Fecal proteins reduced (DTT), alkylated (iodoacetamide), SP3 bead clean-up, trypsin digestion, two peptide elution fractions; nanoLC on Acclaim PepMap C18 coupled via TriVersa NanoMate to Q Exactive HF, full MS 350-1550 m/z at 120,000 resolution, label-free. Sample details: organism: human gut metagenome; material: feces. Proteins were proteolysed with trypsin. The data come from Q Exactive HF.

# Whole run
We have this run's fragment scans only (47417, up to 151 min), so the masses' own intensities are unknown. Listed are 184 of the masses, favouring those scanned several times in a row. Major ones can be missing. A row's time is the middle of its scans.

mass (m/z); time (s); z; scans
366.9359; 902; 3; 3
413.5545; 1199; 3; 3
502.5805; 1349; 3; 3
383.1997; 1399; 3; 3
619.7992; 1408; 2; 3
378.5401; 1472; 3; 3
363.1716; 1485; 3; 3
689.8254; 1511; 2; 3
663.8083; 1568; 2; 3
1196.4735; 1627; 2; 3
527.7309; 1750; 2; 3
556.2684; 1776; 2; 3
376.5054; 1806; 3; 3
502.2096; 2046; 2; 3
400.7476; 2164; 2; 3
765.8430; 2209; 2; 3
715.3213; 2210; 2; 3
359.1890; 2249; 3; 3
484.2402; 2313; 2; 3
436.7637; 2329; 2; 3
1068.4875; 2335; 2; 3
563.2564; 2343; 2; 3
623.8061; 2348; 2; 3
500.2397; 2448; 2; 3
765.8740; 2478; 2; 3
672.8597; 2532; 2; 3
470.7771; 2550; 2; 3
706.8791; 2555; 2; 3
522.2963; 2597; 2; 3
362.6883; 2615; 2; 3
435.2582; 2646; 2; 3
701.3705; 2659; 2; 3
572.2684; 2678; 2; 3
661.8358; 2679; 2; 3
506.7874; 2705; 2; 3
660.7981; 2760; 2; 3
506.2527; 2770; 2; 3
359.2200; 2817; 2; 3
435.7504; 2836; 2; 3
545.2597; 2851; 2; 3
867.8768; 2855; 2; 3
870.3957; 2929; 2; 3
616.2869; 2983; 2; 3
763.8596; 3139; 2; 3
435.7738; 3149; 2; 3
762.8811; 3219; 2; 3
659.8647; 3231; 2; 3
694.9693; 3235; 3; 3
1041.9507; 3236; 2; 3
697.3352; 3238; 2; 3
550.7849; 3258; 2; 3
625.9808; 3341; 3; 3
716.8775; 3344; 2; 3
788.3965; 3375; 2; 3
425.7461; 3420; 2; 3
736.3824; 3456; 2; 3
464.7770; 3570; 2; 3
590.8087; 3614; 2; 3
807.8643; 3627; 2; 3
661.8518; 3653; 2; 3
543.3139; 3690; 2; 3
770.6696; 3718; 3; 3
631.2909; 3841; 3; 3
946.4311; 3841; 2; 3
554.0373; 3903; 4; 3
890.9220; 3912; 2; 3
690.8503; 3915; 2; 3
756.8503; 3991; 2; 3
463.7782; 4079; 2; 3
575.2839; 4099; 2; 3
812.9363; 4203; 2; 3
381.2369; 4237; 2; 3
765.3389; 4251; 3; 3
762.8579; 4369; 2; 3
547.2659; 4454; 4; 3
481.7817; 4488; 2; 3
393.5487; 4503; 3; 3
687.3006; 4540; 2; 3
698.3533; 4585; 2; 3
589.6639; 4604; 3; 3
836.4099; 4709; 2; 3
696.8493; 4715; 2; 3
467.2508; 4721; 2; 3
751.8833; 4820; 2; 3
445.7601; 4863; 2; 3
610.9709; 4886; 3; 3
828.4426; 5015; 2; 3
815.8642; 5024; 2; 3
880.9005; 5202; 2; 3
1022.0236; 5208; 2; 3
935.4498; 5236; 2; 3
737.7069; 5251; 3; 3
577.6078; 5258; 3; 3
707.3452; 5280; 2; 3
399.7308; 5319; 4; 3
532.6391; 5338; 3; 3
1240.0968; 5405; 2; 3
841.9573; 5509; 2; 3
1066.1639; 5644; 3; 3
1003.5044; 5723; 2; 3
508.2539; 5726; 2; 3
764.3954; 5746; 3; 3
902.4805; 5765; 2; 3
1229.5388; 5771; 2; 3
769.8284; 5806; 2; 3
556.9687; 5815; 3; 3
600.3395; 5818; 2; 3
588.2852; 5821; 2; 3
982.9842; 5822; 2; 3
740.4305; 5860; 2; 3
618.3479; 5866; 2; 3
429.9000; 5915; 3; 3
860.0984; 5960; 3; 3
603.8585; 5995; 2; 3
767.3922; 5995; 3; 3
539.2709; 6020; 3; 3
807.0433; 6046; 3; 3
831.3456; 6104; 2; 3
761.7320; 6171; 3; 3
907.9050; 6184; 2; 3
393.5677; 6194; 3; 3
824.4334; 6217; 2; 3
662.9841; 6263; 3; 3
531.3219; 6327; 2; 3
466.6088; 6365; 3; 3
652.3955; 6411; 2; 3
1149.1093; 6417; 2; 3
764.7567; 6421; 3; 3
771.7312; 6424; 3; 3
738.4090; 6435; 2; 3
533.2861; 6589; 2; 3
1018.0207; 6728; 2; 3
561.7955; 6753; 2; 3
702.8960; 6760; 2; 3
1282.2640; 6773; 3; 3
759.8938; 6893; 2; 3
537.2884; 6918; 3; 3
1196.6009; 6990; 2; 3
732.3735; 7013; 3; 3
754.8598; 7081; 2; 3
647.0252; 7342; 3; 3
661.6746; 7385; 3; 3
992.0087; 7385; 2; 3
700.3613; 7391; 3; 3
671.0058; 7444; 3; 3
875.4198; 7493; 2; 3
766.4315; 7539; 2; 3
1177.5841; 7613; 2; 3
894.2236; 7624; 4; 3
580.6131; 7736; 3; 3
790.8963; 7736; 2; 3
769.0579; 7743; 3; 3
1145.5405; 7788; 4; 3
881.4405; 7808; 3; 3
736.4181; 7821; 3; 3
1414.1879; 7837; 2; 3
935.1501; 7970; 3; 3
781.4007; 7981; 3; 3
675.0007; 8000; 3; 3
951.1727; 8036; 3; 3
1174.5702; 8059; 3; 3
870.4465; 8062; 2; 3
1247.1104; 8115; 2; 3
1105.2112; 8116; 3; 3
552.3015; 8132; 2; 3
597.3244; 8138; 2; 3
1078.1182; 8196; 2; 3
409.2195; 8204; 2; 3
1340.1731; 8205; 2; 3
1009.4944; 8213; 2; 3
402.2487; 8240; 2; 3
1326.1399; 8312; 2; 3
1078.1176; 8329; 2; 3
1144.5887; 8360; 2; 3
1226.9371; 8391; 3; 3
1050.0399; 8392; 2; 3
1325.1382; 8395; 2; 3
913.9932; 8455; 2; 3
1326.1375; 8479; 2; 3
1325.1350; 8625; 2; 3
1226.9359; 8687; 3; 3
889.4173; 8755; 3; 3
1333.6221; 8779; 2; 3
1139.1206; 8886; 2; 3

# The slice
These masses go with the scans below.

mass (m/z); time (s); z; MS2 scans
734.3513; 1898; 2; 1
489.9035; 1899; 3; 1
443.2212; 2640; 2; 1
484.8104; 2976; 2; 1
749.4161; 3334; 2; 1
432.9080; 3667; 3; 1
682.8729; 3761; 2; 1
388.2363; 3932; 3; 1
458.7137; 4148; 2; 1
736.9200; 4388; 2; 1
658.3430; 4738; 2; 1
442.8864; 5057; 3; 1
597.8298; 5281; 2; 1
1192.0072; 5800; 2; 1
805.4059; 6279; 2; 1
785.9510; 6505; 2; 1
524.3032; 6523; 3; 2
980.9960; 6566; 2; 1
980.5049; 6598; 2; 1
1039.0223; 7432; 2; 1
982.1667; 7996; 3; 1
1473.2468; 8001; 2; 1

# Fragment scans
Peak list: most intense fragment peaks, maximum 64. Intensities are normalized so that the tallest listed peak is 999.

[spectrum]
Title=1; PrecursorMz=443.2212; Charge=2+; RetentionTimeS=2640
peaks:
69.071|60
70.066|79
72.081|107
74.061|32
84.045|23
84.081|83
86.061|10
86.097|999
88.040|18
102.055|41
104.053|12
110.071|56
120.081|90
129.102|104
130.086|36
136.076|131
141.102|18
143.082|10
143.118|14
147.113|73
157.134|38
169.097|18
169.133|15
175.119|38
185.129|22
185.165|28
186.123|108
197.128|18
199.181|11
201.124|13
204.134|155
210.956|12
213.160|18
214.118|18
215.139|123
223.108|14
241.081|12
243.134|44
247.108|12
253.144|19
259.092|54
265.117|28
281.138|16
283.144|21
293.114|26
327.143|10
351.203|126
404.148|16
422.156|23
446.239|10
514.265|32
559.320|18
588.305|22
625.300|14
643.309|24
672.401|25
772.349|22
Peak annotations: {"y1 +K": 147.113, "y2 +G": 204.134, "y3 +F": 351.203, "y4 +Y": 514.265, "y5 +E": 643.309, "y6 +E": 772.349, "b2 +IE": 243.134, "y1-H2O": 129.102, "y1-NH3": 130.086, "y2-H2O": 186.123, "y5-H2O": 625.300, "a2": 215.139, "int. EE-H2O": 241.081, "int. EE": 259.092, "int. EY-CO": 265.117, "int. EY": 293.114, "int. EEY-H2O": 404.148, "int. EEY": 422.156, "immonium E-H2O": 84.045, "immonium K-NH3": 84.081, "immonium L/I": 86.097, "immonium E": 102.055, "immonium F": 120.081, "immonium Y": 136.076}
Candidate peptides:
1. IEEYFGK 99%

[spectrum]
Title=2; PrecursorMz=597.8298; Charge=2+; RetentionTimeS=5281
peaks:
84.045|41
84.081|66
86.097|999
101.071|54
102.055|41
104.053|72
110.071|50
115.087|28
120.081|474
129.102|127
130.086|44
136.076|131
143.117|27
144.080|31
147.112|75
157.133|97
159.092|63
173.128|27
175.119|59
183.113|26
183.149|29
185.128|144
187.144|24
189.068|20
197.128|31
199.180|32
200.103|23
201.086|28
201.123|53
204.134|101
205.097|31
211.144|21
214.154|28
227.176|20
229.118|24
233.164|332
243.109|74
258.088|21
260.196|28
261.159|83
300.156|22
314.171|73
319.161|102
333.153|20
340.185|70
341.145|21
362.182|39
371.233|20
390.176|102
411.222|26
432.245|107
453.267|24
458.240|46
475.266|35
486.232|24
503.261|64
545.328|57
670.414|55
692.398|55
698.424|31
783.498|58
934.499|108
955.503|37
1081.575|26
Peak annotations: {"y1 +K": 147.112, "y2 +G": 204.134, "y3 +D": 319.161, "y4 +I": 432.245, "y5 +I": 545.328, "y6 +F": 692.398, "y9 +GGQ": 934.499, "y10 +F": 1081.575, "b2 +IF": 261.159, "b5 +GGQ": 503.261, "y1-H2O": 129.102, "y1-NH3": 130.086, "b5-NH3": 486.232, "a2": 233.164, "a5": 475.266, "int. II-CO": 199.180, "int. ID-CO": 201.123, "int. FG": 205.097, "int. II": 227.176, "int. ID": 229.118, "int. GGQ": 243.109, "int. GQF": 333.153, "int. FGGQ": 390.176, "immonium Q-NH3": 84.045, "immonium K-NH3": 84.081, "immonium L/I": 86.097, "immonium Q": 101.071, "immonium F": 120.081}
Candidate peptides:
1. IFGGQFIIDGK 99%

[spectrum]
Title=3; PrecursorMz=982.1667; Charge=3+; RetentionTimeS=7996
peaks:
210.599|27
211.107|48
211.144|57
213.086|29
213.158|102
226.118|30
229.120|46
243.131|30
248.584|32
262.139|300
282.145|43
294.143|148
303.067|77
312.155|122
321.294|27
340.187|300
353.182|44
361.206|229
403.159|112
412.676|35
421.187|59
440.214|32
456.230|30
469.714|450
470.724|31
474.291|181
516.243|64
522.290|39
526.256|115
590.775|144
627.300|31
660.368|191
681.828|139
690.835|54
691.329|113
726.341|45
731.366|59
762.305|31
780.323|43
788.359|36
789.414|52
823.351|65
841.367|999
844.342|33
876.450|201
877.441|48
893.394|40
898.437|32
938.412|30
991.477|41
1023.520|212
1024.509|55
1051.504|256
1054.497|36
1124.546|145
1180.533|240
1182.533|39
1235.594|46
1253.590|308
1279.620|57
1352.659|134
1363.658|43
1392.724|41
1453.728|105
Peak annotations: {"y2 +DK": 262.139, "y3 +V": 361.206, "y4 +I": 474.291, "y5 +W": 660.368, "y6 +E": 789.414, "y7 +S": 876.450, "y8 +F": 1023.520, "y9 +T": 1124.546, "y10 +E": 1253.590, "y10++": 627.300, "y11 +V": 1352.659, "y12 +T": 1453.728, "b2 +IV": 213.158, "b14": 1392.724, "y10-H2O": 1235.594, "int. PPS": 282.145, "int. PLE": 340.187, "int. PPSA": 353.182, "int. SEW": 403.159, "int. NDPL": 440.214, "int. SEWI": 516.243}
Candidate peptides:
1. IVPPSASATNDPLEVTVETFSEWIVDK 99%

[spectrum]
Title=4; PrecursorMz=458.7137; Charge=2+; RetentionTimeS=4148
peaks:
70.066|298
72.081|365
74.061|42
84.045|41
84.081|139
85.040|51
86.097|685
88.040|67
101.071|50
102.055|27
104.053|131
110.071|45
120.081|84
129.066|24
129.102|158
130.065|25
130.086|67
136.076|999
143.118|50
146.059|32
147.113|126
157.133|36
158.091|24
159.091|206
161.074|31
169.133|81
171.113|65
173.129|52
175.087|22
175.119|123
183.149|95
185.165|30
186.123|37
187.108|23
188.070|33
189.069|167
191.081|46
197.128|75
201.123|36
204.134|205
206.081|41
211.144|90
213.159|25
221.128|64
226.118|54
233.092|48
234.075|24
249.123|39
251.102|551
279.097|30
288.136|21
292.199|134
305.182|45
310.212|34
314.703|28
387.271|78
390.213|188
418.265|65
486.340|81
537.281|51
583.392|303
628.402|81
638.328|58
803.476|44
Peak annotations: {"y1 +K": 147.113, "y2 +G": 204.134, "y3 +W": 390.213, "y4 +F": 537.281, "y5 +T": 638.328, "b2 +DY": 279.097, "y1-H2O": 129.102, "y1-NH3": 130.086, "y2-H2O": 186.123, "y2-NH3": 187.108, "a1": 88.040, "a2": 251.102, "immonium T": 74.061, "immonium K-NH3": 84.081, "immonium F": 120.081, "immonium Y": 136.076, "immonium W": 159.091}
Candidate peptides:
1. DYTFWGK 80%

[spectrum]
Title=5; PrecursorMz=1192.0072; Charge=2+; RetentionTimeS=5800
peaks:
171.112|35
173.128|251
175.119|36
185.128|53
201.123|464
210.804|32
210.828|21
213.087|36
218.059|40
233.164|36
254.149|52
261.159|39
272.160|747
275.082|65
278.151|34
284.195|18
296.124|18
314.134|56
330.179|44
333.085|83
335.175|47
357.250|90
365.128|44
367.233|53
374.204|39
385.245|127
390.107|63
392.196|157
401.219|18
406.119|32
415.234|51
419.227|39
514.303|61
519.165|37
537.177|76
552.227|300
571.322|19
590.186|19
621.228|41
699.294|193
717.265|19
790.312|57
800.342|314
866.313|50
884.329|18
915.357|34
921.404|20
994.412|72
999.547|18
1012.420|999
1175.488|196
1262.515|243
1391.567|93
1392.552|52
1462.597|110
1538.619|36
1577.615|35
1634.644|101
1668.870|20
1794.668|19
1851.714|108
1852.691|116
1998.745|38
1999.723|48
Peak annotations: {"y2 +MK": 278.151, "y3 +G": 335.175, "y4 +G": 392.196, "y5 +C(+57.02)": 552.227, "y6 +F": 699.294, "y7 +T": 800.342, "y9 +PD": 1012.420, "y10 +Y": 1175.488, "y11 +S": 1262.515, "y12 +E": 1391.567, "y13 +A": 1462.597, "y14 +D": 1577.615, "y15 +G": 1634.644, "y16 +C(+57.02)": 1794.668, "b2 +TV": 201.123, "b3 +A": 272.160, "b4 +L": 385.245, "b9": 921.404, "y9-H2O": 994.412, "b3-H2O": 254.149, "b4-H2O": 367.233, "b5-H2O": 514.303, "b6-H2O": 571.322, "a2": 173.128, "a4": 357.250, "int. VA": 171.112, "int. AL": 185.128, "int. PD": 213.087, "int. GC(+57.02)": 218.059, "int. LF-CO": 233.164, "int. LF": 261.159, "int. GC(+57.02)G": 275.082, "int. VAL": 284.195, "int. PDT-H2O": 296.124, "int. PDT": 314.134, "int. C(+57.02)GD": 333.085, "int. FGC(+57.02)": 365.128, "int. GC(+57.02)GD": 390.107, "int. C(+57.02)GGM": 406.119, "int. PDTFC(+57.02)": 621.228}
Candidate peptides:
1. TVALFGC(+57.02)GDAESYPDTFC(+57.02)GGMK 99%

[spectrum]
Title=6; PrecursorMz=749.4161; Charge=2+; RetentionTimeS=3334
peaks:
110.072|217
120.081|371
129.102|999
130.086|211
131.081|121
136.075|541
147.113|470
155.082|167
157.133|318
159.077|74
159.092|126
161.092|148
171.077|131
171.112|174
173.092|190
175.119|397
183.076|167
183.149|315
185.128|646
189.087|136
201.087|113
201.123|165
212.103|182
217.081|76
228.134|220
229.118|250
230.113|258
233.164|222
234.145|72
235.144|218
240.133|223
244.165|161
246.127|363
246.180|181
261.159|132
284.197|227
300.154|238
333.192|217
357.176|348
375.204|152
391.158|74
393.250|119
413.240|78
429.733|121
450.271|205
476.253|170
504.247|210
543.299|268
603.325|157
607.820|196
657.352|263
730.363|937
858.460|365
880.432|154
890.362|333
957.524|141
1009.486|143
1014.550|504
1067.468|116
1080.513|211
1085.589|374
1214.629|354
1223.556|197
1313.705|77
Peak annotations: {"y1 +R": 175.119, "y7": 730.363, "y8 +K": 858.460, "y8++": 429.733, "y9 +V": 957.524, "y10 +G": 1014.550, "y11 +A": 1085.589, "y11++": 543.299, "y12 +E": 1214.629, "y12++": 607.820, "y13 +V": 1313.705, "y13++": 657.352, "b2 +AL": 185.128, "b3 +V": 284.197, "b4 +E": 413.240, "y7-NH3++": 357.176, "a2": 157.133, "int. AGV": 228.134, "int. VEA": 300.154}
Candidate peptides:
1. ALVEAGVKPC(+57.02)GLGAR 99%

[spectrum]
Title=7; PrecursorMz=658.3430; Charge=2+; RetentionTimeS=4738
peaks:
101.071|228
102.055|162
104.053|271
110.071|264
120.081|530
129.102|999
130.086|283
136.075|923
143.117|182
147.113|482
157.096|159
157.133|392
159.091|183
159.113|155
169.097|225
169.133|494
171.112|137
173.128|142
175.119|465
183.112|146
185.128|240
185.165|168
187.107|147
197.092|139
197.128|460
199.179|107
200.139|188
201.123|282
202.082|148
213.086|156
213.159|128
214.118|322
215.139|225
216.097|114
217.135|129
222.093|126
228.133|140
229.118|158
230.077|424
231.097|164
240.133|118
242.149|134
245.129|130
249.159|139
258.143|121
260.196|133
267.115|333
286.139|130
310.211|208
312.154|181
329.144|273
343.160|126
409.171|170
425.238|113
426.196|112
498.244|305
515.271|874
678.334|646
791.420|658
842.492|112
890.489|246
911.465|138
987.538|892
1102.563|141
Peak annotations: {"y1 +R": 175.119, "y4 +PGW": 515.271, "y5 +Y": 678.334, "y6 +L": 791.420, "y7 +V": 890.489, "y8 +P": 987.538, "y9 +D": 1102.563, "b2 +VN": 214.118, "b3 +D": 329.144, "b4 +P": 426.196, "y4-NH3": 498.244, "b2-NH3": 197.092, "b4-NH3": 409.171, "int. PVL": 310.211, "int. DPV": 312.154, "int. DPVL": 425.238, "immonium Y": 136.075, "immonium W": 159.091}
Candidate peptides:
1. VNDPVLYPGWR 99%

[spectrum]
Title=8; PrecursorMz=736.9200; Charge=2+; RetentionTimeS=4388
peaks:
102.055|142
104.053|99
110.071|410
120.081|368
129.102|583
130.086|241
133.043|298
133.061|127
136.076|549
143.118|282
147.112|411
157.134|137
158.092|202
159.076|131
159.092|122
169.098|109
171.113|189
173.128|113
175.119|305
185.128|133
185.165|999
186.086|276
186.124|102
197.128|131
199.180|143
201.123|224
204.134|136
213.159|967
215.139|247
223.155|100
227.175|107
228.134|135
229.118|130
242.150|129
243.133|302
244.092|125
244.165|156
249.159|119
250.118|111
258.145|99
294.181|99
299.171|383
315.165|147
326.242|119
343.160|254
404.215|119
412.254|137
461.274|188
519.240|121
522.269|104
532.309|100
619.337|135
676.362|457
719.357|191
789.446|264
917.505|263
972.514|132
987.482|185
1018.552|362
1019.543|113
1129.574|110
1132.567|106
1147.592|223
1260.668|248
Peak annotations: {"y1 +K": 147.112, "y4 +SNI": 461.274, "y5 +A": 532.309, "y6 +S": 619.337, "y7 +G": 676.362, "y8 +L": 789.446, "y10 +GA": 917.505, "y11 +T": 1018.552, "y12 +E": 1147.592, "y13 +L": 1260.668, "b2 +VI": 213.159, "b3 +L": 326.242, "y1-H2O": 129.102, "y1-NH3": 130.086, "y12-H2O": 1129.574, "a2": 185.165, "int. GAL": 242.150, "int. LGS": 258.145, "int. GALG": 299.171, "int. SNI": 315.165, "immonium E": 102.055}
Candidate peptides:
1. VILETGALGSASNIK 99%

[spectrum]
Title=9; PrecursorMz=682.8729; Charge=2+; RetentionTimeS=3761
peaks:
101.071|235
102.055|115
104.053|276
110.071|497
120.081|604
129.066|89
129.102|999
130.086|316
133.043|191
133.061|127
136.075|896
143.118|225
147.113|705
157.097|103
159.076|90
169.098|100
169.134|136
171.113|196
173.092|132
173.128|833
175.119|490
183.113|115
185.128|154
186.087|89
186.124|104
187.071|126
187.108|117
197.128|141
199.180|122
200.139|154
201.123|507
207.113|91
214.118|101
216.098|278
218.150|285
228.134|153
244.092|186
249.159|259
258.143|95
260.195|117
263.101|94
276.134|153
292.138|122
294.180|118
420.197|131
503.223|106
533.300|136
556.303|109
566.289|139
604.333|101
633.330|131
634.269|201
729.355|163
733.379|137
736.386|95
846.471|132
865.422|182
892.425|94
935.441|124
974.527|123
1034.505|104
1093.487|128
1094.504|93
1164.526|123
Peak annotations: {"y1 +K": 147.113, "y2 +A": 218.150, "y7": 733.379, "y8 +I": 846.471, "y9 +Q": 974.527, "y10++ +H": 556.303, "y12++ +PG": 633.330, "b2 +VP": 197.128, "b10": 1034.505, "y1-H2O": 129.102, "y1-NH3": 130.086, "y2-H2O": 200.139, "y2-NH3": 201.123, "a2": 169.134, "int. PGH": 292.138, "int. PGHQ": 420.197, "immonium Q": 101.071, "immonium E": 102.055, "immonium M": 104.053, "immonium H": 110.071}
Candidate peptides:
1. VPGHQIAEMALAK 99%

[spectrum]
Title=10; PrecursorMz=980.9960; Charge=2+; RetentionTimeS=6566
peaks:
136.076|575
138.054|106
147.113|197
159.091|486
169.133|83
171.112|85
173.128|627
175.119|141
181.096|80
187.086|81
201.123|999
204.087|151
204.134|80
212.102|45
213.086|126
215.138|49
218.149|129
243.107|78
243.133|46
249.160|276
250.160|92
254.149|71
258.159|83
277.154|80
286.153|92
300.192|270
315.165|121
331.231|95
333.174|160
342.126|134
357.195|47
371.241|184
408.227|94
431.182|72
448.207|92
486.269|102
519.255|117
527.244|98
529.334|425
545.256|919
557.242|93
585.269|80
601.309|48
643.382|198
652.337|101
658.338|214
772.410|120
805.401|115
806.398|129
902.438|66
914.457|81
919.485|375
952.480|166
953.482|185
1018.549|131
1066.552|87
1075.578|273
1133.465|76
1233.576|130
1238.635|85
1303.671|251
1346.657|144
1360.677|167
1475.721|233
Peak annotations: {"y1 +K": 147.113, "y2 +A": 218.149, "y3 +L": 331.231, "y5 +PT": 529.334, "y6 +N": 643.382, "y7 +E": 772.410, "y8 +F": 919.485, "y9 +V": 1018.549, "y10 +G": 1075.578, "y12 +PM": 1303.671, "y12++": 652.337, "y13 +G": 1360.677, "y14 +N(+0.98)": 1475.721, "b2 +TV": 201.123, "b3 +V": 300.192, "b4 +W": 486.269, "b5 +N(+0.98)": 601.309, "a2": 173.128, "int. NP": 212.102, "int. TL": 215.138, "int. VW-CO": 258.159, "int. VW": 286.153, "immonium W": 159.091}
Candidate peptides:
1. TVVWN(+0.98)GPMGVFENPTLAK 99%

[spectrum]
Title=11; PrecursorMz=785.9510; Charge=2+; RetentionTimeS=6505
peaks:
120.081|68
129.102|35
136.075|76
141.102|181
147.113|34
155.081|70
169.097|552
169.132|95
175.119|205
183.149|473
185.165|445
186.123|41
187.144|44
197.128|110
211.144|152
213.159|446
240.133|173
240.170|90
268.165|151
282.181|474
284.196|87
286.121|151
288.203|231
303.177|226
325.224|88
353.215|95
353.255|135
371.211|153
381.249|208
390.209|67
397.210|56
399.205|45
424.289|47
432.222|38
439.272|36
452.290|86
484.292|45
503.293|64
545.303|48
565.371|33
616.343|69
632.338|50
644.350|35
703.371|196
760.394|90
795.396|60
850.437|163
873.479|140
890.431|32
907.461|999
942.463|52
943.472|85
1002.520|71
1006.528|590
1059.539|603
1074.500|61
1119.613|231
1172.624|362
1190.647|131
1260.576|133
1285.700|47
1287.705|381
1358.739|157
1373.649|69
Peak annotations: {"y1 +R": 175.119, "y2 +Q": 303.177, "y3 +E": 432.222, "y4 +L": 545.303, "y5 +A": 616.343, "y6 +S": 703.371, "y7 +F": 850.437, "y8 +G": 907.461, "y9 +V": 1006.528, "y10 +L": 1119.613, "y11 +A": 1190.647, "y12 +P": 1287.705, "y12++": 644.350, "y13 +A": 1358.739, "b2 +VI": 213.159, "b3 +A": 284.196, "b4 +P": 381.249, "b5 +A": 452.290, "b6 +L": 565.371, "y8-NH3": 890.431, "a2": 185.165, "a4": 353.255, "a5": 424.289, "int. AP-CO": 141.102, "int. AP": 169.097, "int. APA": 240.133, "int. IAP": 282.181, "int. IAPA": 353.215, "immonium F": 120.081}
Candidate peptides:
1. VIAPALVGFSALEQR 99%
Further peaks fit a co-eluting peptide: MGPILGELQELSQR [z=2] - b3 286.121, y3 390.209, b4 399.205, y4 503.293, y5 632.338, y6 760.394, y7 873.479, y8 1002.520, y9 1059.539, y10 1172.624, y11 1285.700

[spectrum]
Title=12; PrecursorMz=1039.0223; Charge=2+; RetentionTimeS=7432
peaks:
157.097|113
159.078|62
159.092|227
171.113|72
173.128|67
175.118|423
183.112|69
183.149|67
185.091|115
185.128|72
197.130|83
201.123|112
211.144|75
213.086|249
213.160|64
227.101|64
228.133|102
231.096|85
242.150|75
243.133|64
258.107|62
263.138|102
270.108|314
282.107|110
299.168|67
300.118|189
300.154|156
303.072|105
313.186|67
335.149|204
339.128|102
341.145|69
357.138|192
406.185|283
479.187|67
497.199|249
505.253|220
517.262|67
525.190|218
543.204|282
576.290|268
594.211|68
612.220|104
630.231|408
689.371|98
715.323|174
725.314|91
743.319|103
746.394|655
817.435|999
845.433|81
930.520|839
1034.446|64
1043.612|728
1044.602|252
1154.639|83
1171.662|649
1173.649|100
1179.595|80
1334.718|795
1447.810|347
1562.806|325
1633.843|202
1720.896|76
Peak annotations: {"y1 +R": 175.118, "y2 +C(+57.02)": 335.149, "y3 +A": 406.185, "y4 +V": 505.253, "y5 +A": 576.290, "y6 +L": 689.371, "y7 +G": 746.394, "y8 +A": 817.435, "y9 +I": 930.520, "y10 +L": 1043.612, "y11 +Q": 1171.662, "y12 +Y": 1334.718, "y13 +L": 1447.810, "y14 +D": 1562.806, "y15 +A": 1633.843, "y16 +S": 1720.896, "b2 +SP": 185.091, "b3 +D": 300.118, "b4 +G": 357.138, "b7 +SAD": 630.231, "b8 +L": 743.319, "b10 +YQ": 1034.446, "y11-NH3": 1154.639, "b3-H2O": 282.107, "b4-H2O": 339.128, "b6-H2O": 497.199, "b7-H2O": 612.220, "b8-H2O": 725.314, "a2": 157.097, "a8": 715.323, "int. GL": 171.113, "int. IA": 185.128, "int. PD": 213.086, "int. QL": 242.150, "int. PDG": 270.108, "int. ADL": 300.154, "int. AGLA": 313.186, "int. PDGSAD": 543.204}
Candidate peptides:
1. SPDGSADLYQLIAGLAVAC(+57.02)R 99%

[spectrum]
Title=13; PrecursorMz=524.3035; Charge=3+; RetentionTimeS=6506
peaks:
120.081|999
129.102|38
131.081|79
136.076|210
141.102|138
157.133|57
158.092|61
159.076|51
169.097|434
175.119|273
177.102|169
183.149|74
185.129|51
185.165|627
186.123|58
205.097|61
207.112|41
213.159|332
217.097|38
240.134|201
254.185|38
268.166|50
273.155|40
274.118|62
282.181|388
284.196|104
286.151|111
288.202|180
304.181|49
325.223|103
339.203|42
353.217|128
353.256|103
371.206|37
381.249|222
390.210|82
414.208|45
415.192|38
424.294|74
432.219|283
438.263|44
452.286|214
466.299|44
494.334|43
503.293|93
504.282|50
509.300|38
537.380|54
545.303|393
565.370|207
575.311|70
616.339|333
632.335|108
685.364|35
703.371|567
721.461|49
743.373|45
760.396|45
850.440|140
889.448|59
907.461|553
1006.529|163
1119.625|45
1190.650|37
The same neutral mass as scan 11, at another charge and at about the same time. Shared peaks include scan 11's y3, y4, y5, y6, y7, y8, y9 and y11.
Peak annotations: {"y1 +R": 175.119, "y3 +EQ": 432.219, "y4 +L": 545.303, "y4++": 273.155, "y5 +A": 616.339, "y6 +S": 703.371, "y7 +F": 850.440, "y8 +G": 907.461, "y9 +V": 1006.529, "y11 +AL": 1190.650, "b2 +VI": 213.159, "b3 +A": 284.196, "b4 +P": 381.249, "b5 +A": 452.286, "b6 +L": 565.370, "b8 +VG": 721.461, "y1-NH3": 158.092, "y2-NH3": 286.151, "y3-H2O": 414.208, "y3-NH3": 415.192, "y6-H2O": 685.364, "y8-H2O": 889.448, "a2": 185.165, "a4": 353.256, "a5": 424.294, "int. SA-CO": 131.081, "int. AP-CO": 141.102, "int. IA-CO": 157.133, "int. SA": 159.076, "int. AP": 169.097, "int. GF-CO": 177.102, "int. IA": 185.129, "int. GF": 205.097, "int. APA": 240.134, "int. IAP": 282.181, "int. IAPA": 353.217, "immonium F": 120.081}
Candidate peptides:
1. VIAPALVGFSALEQR 99%

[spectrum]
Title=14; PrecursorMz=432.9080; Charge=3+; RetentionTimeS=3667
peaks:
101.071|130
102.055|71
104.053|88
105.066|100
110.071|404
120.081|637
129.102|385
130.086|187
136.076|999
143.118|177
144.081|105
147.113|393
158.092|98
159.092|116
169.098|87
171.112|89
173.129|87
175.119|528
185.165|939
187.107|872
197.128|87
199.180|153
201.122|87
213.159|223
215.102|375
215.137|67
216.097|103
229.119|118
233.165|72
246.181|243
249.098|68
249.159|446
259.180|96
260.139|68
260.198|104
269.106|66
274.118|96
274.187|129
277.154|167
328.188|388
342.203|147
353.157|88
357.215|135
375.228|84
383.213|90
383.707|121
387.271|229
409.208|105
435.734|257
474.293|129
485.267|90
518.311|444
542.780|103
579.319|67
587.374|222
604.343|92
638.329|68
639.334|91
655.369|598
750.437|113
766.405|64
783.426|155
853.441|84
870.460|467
Peak annotations: {"y1 +R": 175.119, "y2 +V": 274.187, "y3 +I": 387.271, "y4 +M": 518.311, "y5 +H": 655.369, "y6 +Q": 783.426, "y7 +S": 870.460, "y7++": 435.734, "y8++ +V": 485.267, "y9++ +D": 542.780, "b2 +LV": 213.159, "b3 +D": 328.188, "y1-NH3": 158.092, "y6-NH3": 766.405, "y6-NH3++": 383.707, "y7-NH3": 853.441, "a2": 185.165, "int. SQH": 353.157, "immonium Q": 101.071, "immonium M": 104.053, "immonium H": 110.071}
Candidate peptides:
1. LVDVSQHMIVR 99%

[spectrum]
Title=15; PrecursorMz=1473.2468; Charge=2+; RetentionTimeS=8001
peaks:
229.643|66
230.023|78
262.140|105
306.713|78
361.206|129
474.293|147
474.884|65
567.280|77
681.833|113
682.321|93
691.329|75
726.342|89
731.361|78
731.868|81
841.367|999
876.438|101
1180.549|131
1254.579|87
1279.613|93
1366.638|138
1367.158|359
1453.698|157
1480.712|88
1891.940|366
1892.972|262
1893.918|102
Peak annotations: {"y2 +DK": 262.140, "y3 +V": 361.206, "y4 +I": 474.293, "y7 +SEW": 876.438, "y12": 1453.698, "y16": 1891.940, "y25++": 1366.638}
Candidate peptides:
1. IVPPSASATNDPLEVTVETFSEWIVDK selected as M+1 60%

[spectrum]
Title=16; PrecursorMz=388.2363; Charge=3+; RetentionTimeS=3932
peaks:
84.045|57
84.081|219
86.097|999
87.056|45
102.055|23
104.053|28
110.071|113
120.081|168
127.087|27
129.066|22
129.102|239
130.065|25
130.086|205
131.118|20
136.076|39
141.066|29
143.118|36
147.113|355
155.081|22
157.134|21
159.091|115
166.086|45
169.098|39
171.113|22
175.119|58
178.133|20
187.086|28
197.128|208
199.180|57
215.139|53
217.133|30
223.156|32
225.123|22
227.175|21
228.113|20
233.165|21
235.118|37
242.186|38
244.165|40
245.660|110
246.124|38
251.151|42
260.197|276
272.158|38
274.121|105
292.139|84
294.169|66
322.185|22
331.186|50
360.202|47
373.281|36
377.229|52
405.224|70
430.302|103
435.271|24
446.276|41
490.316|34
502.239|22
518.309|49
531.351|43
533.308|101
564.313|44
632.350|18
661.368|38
Peak annotations: {"y1 +K": 147.113, "y2 +I": 260.197, "y3 +L": 373.281, "y4 +G": 430.302, "y5 +T": 531.351, "b2 +GP": 155.081, "b3 +H": 292.139, "b4 +L": 405.224, "b5 +L": 518.309, "b6 +N": 632.350, "y1-H2O": 129.102, "y1-NH3": 130.086, "y2-H2O": 242.186, "a2": 127.087, "a4": 377.229, "a5": 490.316, "int. GL-CO": 143.118, "int. GL": 171.113, "int. LL-CO": 199.180, "int. HL-CO": 223.156, "int. LL": 227.175, "int. PH": 235.118, "int. HL": 251.151, "immonium K-NH3": 84.081, "immonium L/I": 86.097, "immonium N": 87.056, "immonium H": 110.071}
Candidate peptides:
1. GPHLLNTGLIK 99%

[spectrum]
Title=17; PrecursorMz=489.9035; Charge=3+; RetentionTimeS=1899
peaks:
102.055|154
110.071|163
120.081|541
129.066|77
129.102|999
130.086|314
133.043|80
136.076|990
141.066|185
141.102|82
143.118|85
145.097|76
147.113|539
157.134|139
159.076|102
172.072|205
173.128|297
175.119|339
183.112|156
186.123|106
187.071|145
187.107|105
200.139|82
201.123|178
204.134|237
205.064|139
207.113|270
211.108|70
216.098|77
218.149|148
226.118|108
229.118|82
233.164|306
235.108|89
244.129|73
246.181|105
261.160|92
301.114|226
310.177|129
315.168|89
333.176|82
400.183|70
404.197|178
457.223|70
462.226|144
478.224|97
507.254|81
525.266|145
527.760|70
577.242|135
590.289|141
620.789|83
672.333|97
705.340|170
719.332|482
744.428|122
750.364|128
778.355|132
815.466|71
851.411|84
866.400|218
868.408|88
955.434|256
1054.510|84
Peak annotations: {"y1 +K": 147.113, "y2 +G": 204.134, "y3 +E": 333.176, "y4 +E": 462.226, "y5 +D": 577.242, "y6 +K": 705.340, "y7 +Y": 868.408, "y8 +S": 955.434, "y8++": 478.224, "y9 +V": 1054.510, "y9++": 527.760, "y11++ +GE": 620.789, "y1-H2O": 129.102, "y1-NH3": 130.086, "y2-H2O": 186.123, "y2-NH3": 187.107, "y3-H2O": 315.168, "b2-NH3": 211.108, "a2": 200.139, "int. NGE": 301.114, "int. NGEV": 400.183, "immonium E": 102.055, "immonium Y": 136.076}
Candidate peptides:
1. INGEVSYKDEEGK 99%

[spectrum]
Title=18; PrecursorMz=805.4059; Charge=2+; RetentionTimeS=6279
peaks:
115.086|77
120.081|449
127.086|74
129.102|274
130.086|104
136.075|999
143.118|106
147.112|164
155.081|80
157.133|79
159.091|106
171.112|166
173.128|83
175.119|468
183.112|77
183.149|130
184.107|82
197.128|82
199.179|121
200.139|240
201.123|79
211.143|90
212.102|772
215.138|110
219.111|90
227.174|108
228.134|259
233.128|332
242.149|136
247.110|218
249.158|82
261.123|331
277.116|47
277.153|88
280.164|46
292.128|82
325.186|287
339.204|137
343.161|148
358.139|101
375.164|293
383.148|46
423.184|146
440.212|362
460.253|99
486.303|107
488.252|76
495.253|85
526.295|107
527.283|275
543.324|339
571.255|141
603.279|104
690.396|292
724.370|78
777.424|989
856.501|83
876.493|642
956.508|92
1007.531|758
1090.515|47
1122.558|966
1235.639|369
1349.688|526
Peak annotations: {"y1 +R": 175.119, "y4 +PTL": 486.303, "y5 +G": 543.324, "y6 +F": 690.396, "y7 +S": 777.424, "y8 +V": 876.493, "y9 +M": 1007.531, "y10 +D": 1122.558, "y11 +L": 1235.639, "y12 +N": 1349.688, "b2 +YP": 261.123, "b3 +N": 375.164, "b4 +L": 488.252, "b5 +D": 603.279, "y5-NH3": 526.295, "b3-NH3": 358.139, "a2": 233.128, "a4": 460.253, "int. GP-CO": 127.086, "int. GP": 155.081, "int. PN-CO": 184.107, "int. TL-H2O": 197.128, "int. NL-CO": 200.139, "int. PN": 212.102, "int. TL": 215.138, "int. NL": 228.134, "int. SFG": 292.128, "int. PNL": 325.186, "int. NLD": 343.161, "int. PNLD": 440.212, "int. PNLDM": 571.255, "immonium F": 120.081, "immonium Y": 136.075}
Candidate peptides:
1. YPNLDMVSFGPTLR 99%

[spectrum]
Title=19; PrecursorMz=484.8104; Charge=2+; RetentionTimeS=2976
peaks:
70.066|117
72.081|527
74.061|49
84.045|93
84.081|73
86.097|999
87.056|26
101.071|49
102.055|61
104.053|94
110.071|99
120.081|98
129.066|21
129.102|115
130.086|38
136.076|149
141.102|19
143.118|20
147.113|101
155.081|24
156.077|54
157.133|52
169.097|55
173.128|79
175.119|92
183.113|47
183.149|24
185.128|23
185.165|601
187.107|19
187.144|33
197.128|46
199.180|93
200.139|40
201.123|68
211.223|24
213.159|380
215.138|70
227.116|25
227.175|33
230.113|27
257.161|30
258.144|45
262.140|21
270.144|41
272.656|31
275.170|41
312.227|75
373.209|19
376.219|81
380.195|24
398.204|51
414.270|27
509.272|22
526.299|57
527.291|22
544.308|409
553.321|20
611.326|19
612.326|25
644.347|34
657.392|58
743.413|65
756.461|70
Peak annotations: {"y1 +K": 147.113, "y2 +Q": 275.170, "y3 +T": 376.219, "y5 +PA": 544.308, "y5++": 272.656, "y6 +I": 657.392, "y7 +V": 756.461, "b2 +VI": 213.159, "b3 +V": 312.227, "y1-H2O": 129.102, "y1-NH3": 130.086, "y2-H2O": 257.161, "y2-NH3": 258.144, "y5-H2O": 526.299, "a2": 185.165, "int. PA-CO": 141.102, "int. PA": 169.097, "int. TQ": 230.113, "int. PAT": 270.144, "int. PATQ": 398.204, "immonium P": 70.066, "immonium V": 72.081, "immonium T": 74.061, "immonium Q-NH3": 84.045, "immonium K-NH3": 84.081, "immonium L/I": 86.097, "immonium Q": 101.071}
Candidate peptides:
1. VIVIPATQK 99%

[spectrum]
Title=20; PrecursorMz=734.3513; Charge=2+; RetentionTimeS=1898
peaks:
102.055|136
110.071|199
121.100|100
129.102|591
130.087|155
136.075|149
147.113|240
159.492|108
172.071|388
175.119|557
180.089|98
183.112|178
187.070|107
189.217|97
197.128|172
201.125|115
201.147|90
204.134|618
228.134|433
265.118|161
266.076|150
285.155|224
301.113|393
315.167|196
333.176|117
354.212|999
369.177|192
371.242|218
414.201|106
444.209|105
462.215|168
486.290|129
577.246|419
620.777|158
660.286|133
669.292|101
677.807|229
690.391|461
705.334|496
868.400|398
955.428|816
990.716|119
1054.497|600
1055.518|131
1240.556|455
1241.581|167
Same neutral mass as scan 17, in a different charge state and at about the same time. Recurring here: that scan's y3, y4, y5, y6, y7, y8, y9 and y11++.
Peak annotations: {"y1 +K": 147.113, "y2 +G": 204.134, "y3 +E": 333.176, "y4 +E": 462.215, "y5 +D": 577.246, "y6 +K": 705.334, "y7 +Y": 868.400, "y8 +S": 955.428, "y9 +V": 1054.497, "y11 +GE": 1240.556, "y11++": 620.777, "y12++ +N": 677.807, "b2 +IN": 228.134, "b3 +G": 285.155, "b4 +E": 414.201, "y1-H2O": 129.102, "y1-NH3": 130.087, "y3-H2O": 315.167, "y4-H2O": 444.209, "y12-NH3++": 669.292, "int. NG": 172.071, "int. GE": 187.070, "int. NGE": 301.113, "immonium E": 102.055, "immonium Y": 136.075}
Candidate peptides:
1. INGEVSYKDEEGK 99%

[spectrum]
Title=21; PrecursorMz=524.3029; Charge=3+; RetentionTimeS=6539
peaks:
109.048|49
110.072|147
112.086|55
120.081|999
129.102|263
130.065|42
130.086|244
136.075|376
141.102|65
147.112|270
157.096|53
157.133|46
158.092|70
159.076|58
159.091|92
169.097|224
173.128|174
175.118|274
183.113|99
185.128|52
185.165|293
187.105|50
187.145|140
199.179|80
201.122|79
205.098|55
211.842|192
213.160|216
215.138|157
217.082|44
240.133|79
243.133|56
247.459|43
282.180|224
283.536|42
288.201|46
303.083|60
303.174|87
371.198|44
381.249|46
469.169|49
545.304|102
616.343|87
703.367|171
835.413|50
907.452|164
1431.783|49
The same neutral mass as scan 11, in a different charge state. Recurring here: that scan's b2, b4, y1, y2, y4, y5, y6 and y8.
Peak annotations: {"y1 +R": 175.118, "y2 +Q": 303.174, "y4 +LE": 545.304, "y5 +A": 616.343, "y6 +S": 703.367, "y8 +GF": 907.452, "b2 +VI": 213.160, "b4 +AP": 381.249, "y1-NH3": 158.092, "a2": 185.165, "int. APA": 240.133, "int. IAP": 282.180, "immonium R-NH3": 112.086, "immonium F": 120.081}
Candidate peptides:
1. VIAPALVGFSALEQR 99%

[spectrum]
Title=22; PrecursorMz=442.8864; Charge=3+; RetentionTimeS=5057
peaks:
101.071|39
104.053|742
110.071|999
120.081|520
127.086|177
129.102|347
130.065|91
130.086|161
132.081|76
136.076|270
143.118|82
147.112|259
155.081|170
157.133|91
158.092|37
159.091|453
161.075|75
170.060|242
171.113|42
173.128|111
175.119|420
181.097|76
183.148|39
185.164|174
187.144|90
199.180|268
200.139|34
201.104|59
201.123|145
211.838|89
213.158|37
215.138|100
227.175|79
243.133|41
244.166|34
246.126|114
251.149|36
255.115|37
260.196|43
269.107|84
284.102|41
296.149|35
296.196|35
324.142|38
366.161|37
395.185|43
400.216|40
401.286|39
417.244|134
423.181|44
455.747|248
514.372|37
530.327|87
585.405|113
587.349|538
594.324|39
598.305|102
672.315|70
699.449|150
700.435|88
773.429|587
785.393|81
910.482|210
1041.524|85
Peak annotations: {"y1 +R": 175.119, "y3 +LE": 417.244, "y4 +I": 530.327, "y5 +G": 587.349, "y6 +W": 773.429, "y7 +H": 910.482, "y7++": 455.747, "y8 +M": 1041.524, "y10++ +GP": 598.305, "y1-NH3": 158.092, "y3-NH3": 400.216, "a2": 161.075, "int. GP-CO": 127.086, "int. GI-CO": 143.118, "int. GP": 155.081, "int. GI": 171.113, "int. IL-CO": 199.180, "int. LE-CO": 215.138, "int. IL": 227.175, "int. LE": 243.133, "int. MH": 269.107, "int. HW-CO": 296.149, "int. HW": 324.142, "int. PMH": 366.161, "int. GPMH": 423.181, "immonium M": 104.053, "immonium H": 110.071, "immonium W": 159.091}
Candidate peptides:
1. MGPMHWGILER 99%

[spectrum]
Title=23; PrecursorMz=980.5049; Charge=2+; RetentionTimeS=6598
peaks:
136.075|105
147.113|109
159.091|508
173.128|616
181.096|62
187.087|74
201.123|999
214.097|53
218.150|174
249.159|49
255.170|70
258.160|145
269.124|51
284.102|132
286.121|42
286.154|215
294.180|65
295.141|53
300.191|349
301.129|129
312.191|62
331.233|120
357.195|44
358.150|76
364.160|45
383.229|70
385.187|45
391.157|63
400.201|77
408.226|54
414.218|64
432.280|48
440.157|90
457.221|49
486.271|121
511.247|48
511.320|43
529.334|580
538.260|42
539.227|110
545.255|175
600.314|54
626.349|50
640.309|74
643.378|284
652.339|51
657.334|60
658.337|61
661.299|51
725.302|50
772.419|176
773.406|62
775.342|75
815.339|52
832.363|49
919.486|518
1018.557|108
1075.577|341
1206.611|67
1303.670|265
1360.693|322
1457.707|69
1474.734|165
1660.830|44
Against scan 10, this peptide measures about 0.98 Da lighter. Shared peaks include that scan's y6, y7, y8, y9, y10, y12, y12++ and y13. Moved by the same mass: that scan's b5 to 600.314, y14 to 1474.734.
Peak annotations: {"y1 +K": 147.113, "y2 +A": 218.150, "y3 +L": 331.233, "y4 +T": 432.280, "y5 +P": 529.334, "y6 +N": 643.378, "y7 +E": 772.419, "y8 +F": 919.486, "y9 +V": 1018.557, "y10 +G": 1075.577, "y11 +M": 1206.611, "y12 +P": 1303.670, "y12++": 652.339, "y13 +G": 1360.693, "y14 +N": 1474.734, "b2 +TV": 201.123, "b3 +V": 300.191, "b4 +W": 486.271, "b5 +N": 600.314, "b6 +G": 657.334, "y5-H2O": 511.320, "y6-NH3": 626.349, "y14-NH3": 1457.707, "b6-NH3": 640.309, "a2": 173.128, "int. VW-CO": 258.160, "int. NGP": 269.124, "int. GPM": 286.121, "int. VW": 286.154, "int. PTL-H2O": 294.180, "int. WN": 301.129, "int. PTL": 312.191, "int. WNG": 358.150, "int. PTLA": 383.229, "int. PMGV": 385.187, "int. VWN": 400.201, "int. VWNG": 457.221, "int. PMGVFE": 661.299, "immonium W": 159.091}
Candidate peptides:
1. TVVWNGPMGVFENPTLAK 99%

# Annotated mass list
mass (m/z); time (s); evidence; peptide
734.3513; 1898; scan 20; INGEVSYKDEEGK
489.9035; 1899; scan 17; INGEVSYKDEEGK
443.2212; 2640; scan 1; IEEYFGK
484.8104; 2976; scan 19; VIVIPATQK
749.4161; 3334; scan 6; ALVEAGVKPC(+57.02)GLGAR
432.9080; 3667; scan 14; LVDVSQHMIVR
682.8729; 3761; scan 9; VPGHQIAEMALAK
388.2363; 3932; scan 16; GPHLLNTGLIK
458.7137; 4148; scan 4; DYTFWGK (uncertain)
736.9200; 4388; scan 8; VILETGALGSASNIK
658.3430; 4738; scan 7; VNDPVLYPGWR
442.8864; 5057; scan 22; MGPMHWGILER
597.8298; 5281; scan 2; IFGGQFIIDGK
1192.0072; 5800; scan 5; TVALFGC(+57.02)GDAESYPDTFC(+57.02)GGMK
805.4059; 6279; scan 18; YPNLDMVSFGPTLR
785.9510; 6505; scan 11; VIAPALVGFSALEQR
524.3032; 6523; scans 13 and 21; VIAPALVGFSALEQR
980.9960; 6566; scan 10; TVVWN(+0.98)GPMGVFENPTLAK
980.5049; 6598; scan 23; TVVWNGPMGVFENPTLAK
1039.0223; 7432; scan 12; SPDGSADLYQLIAGLAVAC(+57.02)R
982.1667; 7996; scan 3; IVPPSASATNDPLEVTVETFSEWIVDK
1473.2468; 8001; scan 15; IVPPSASATNDPLEVTVETFSEWIVDK selected as M+1 (uncertain)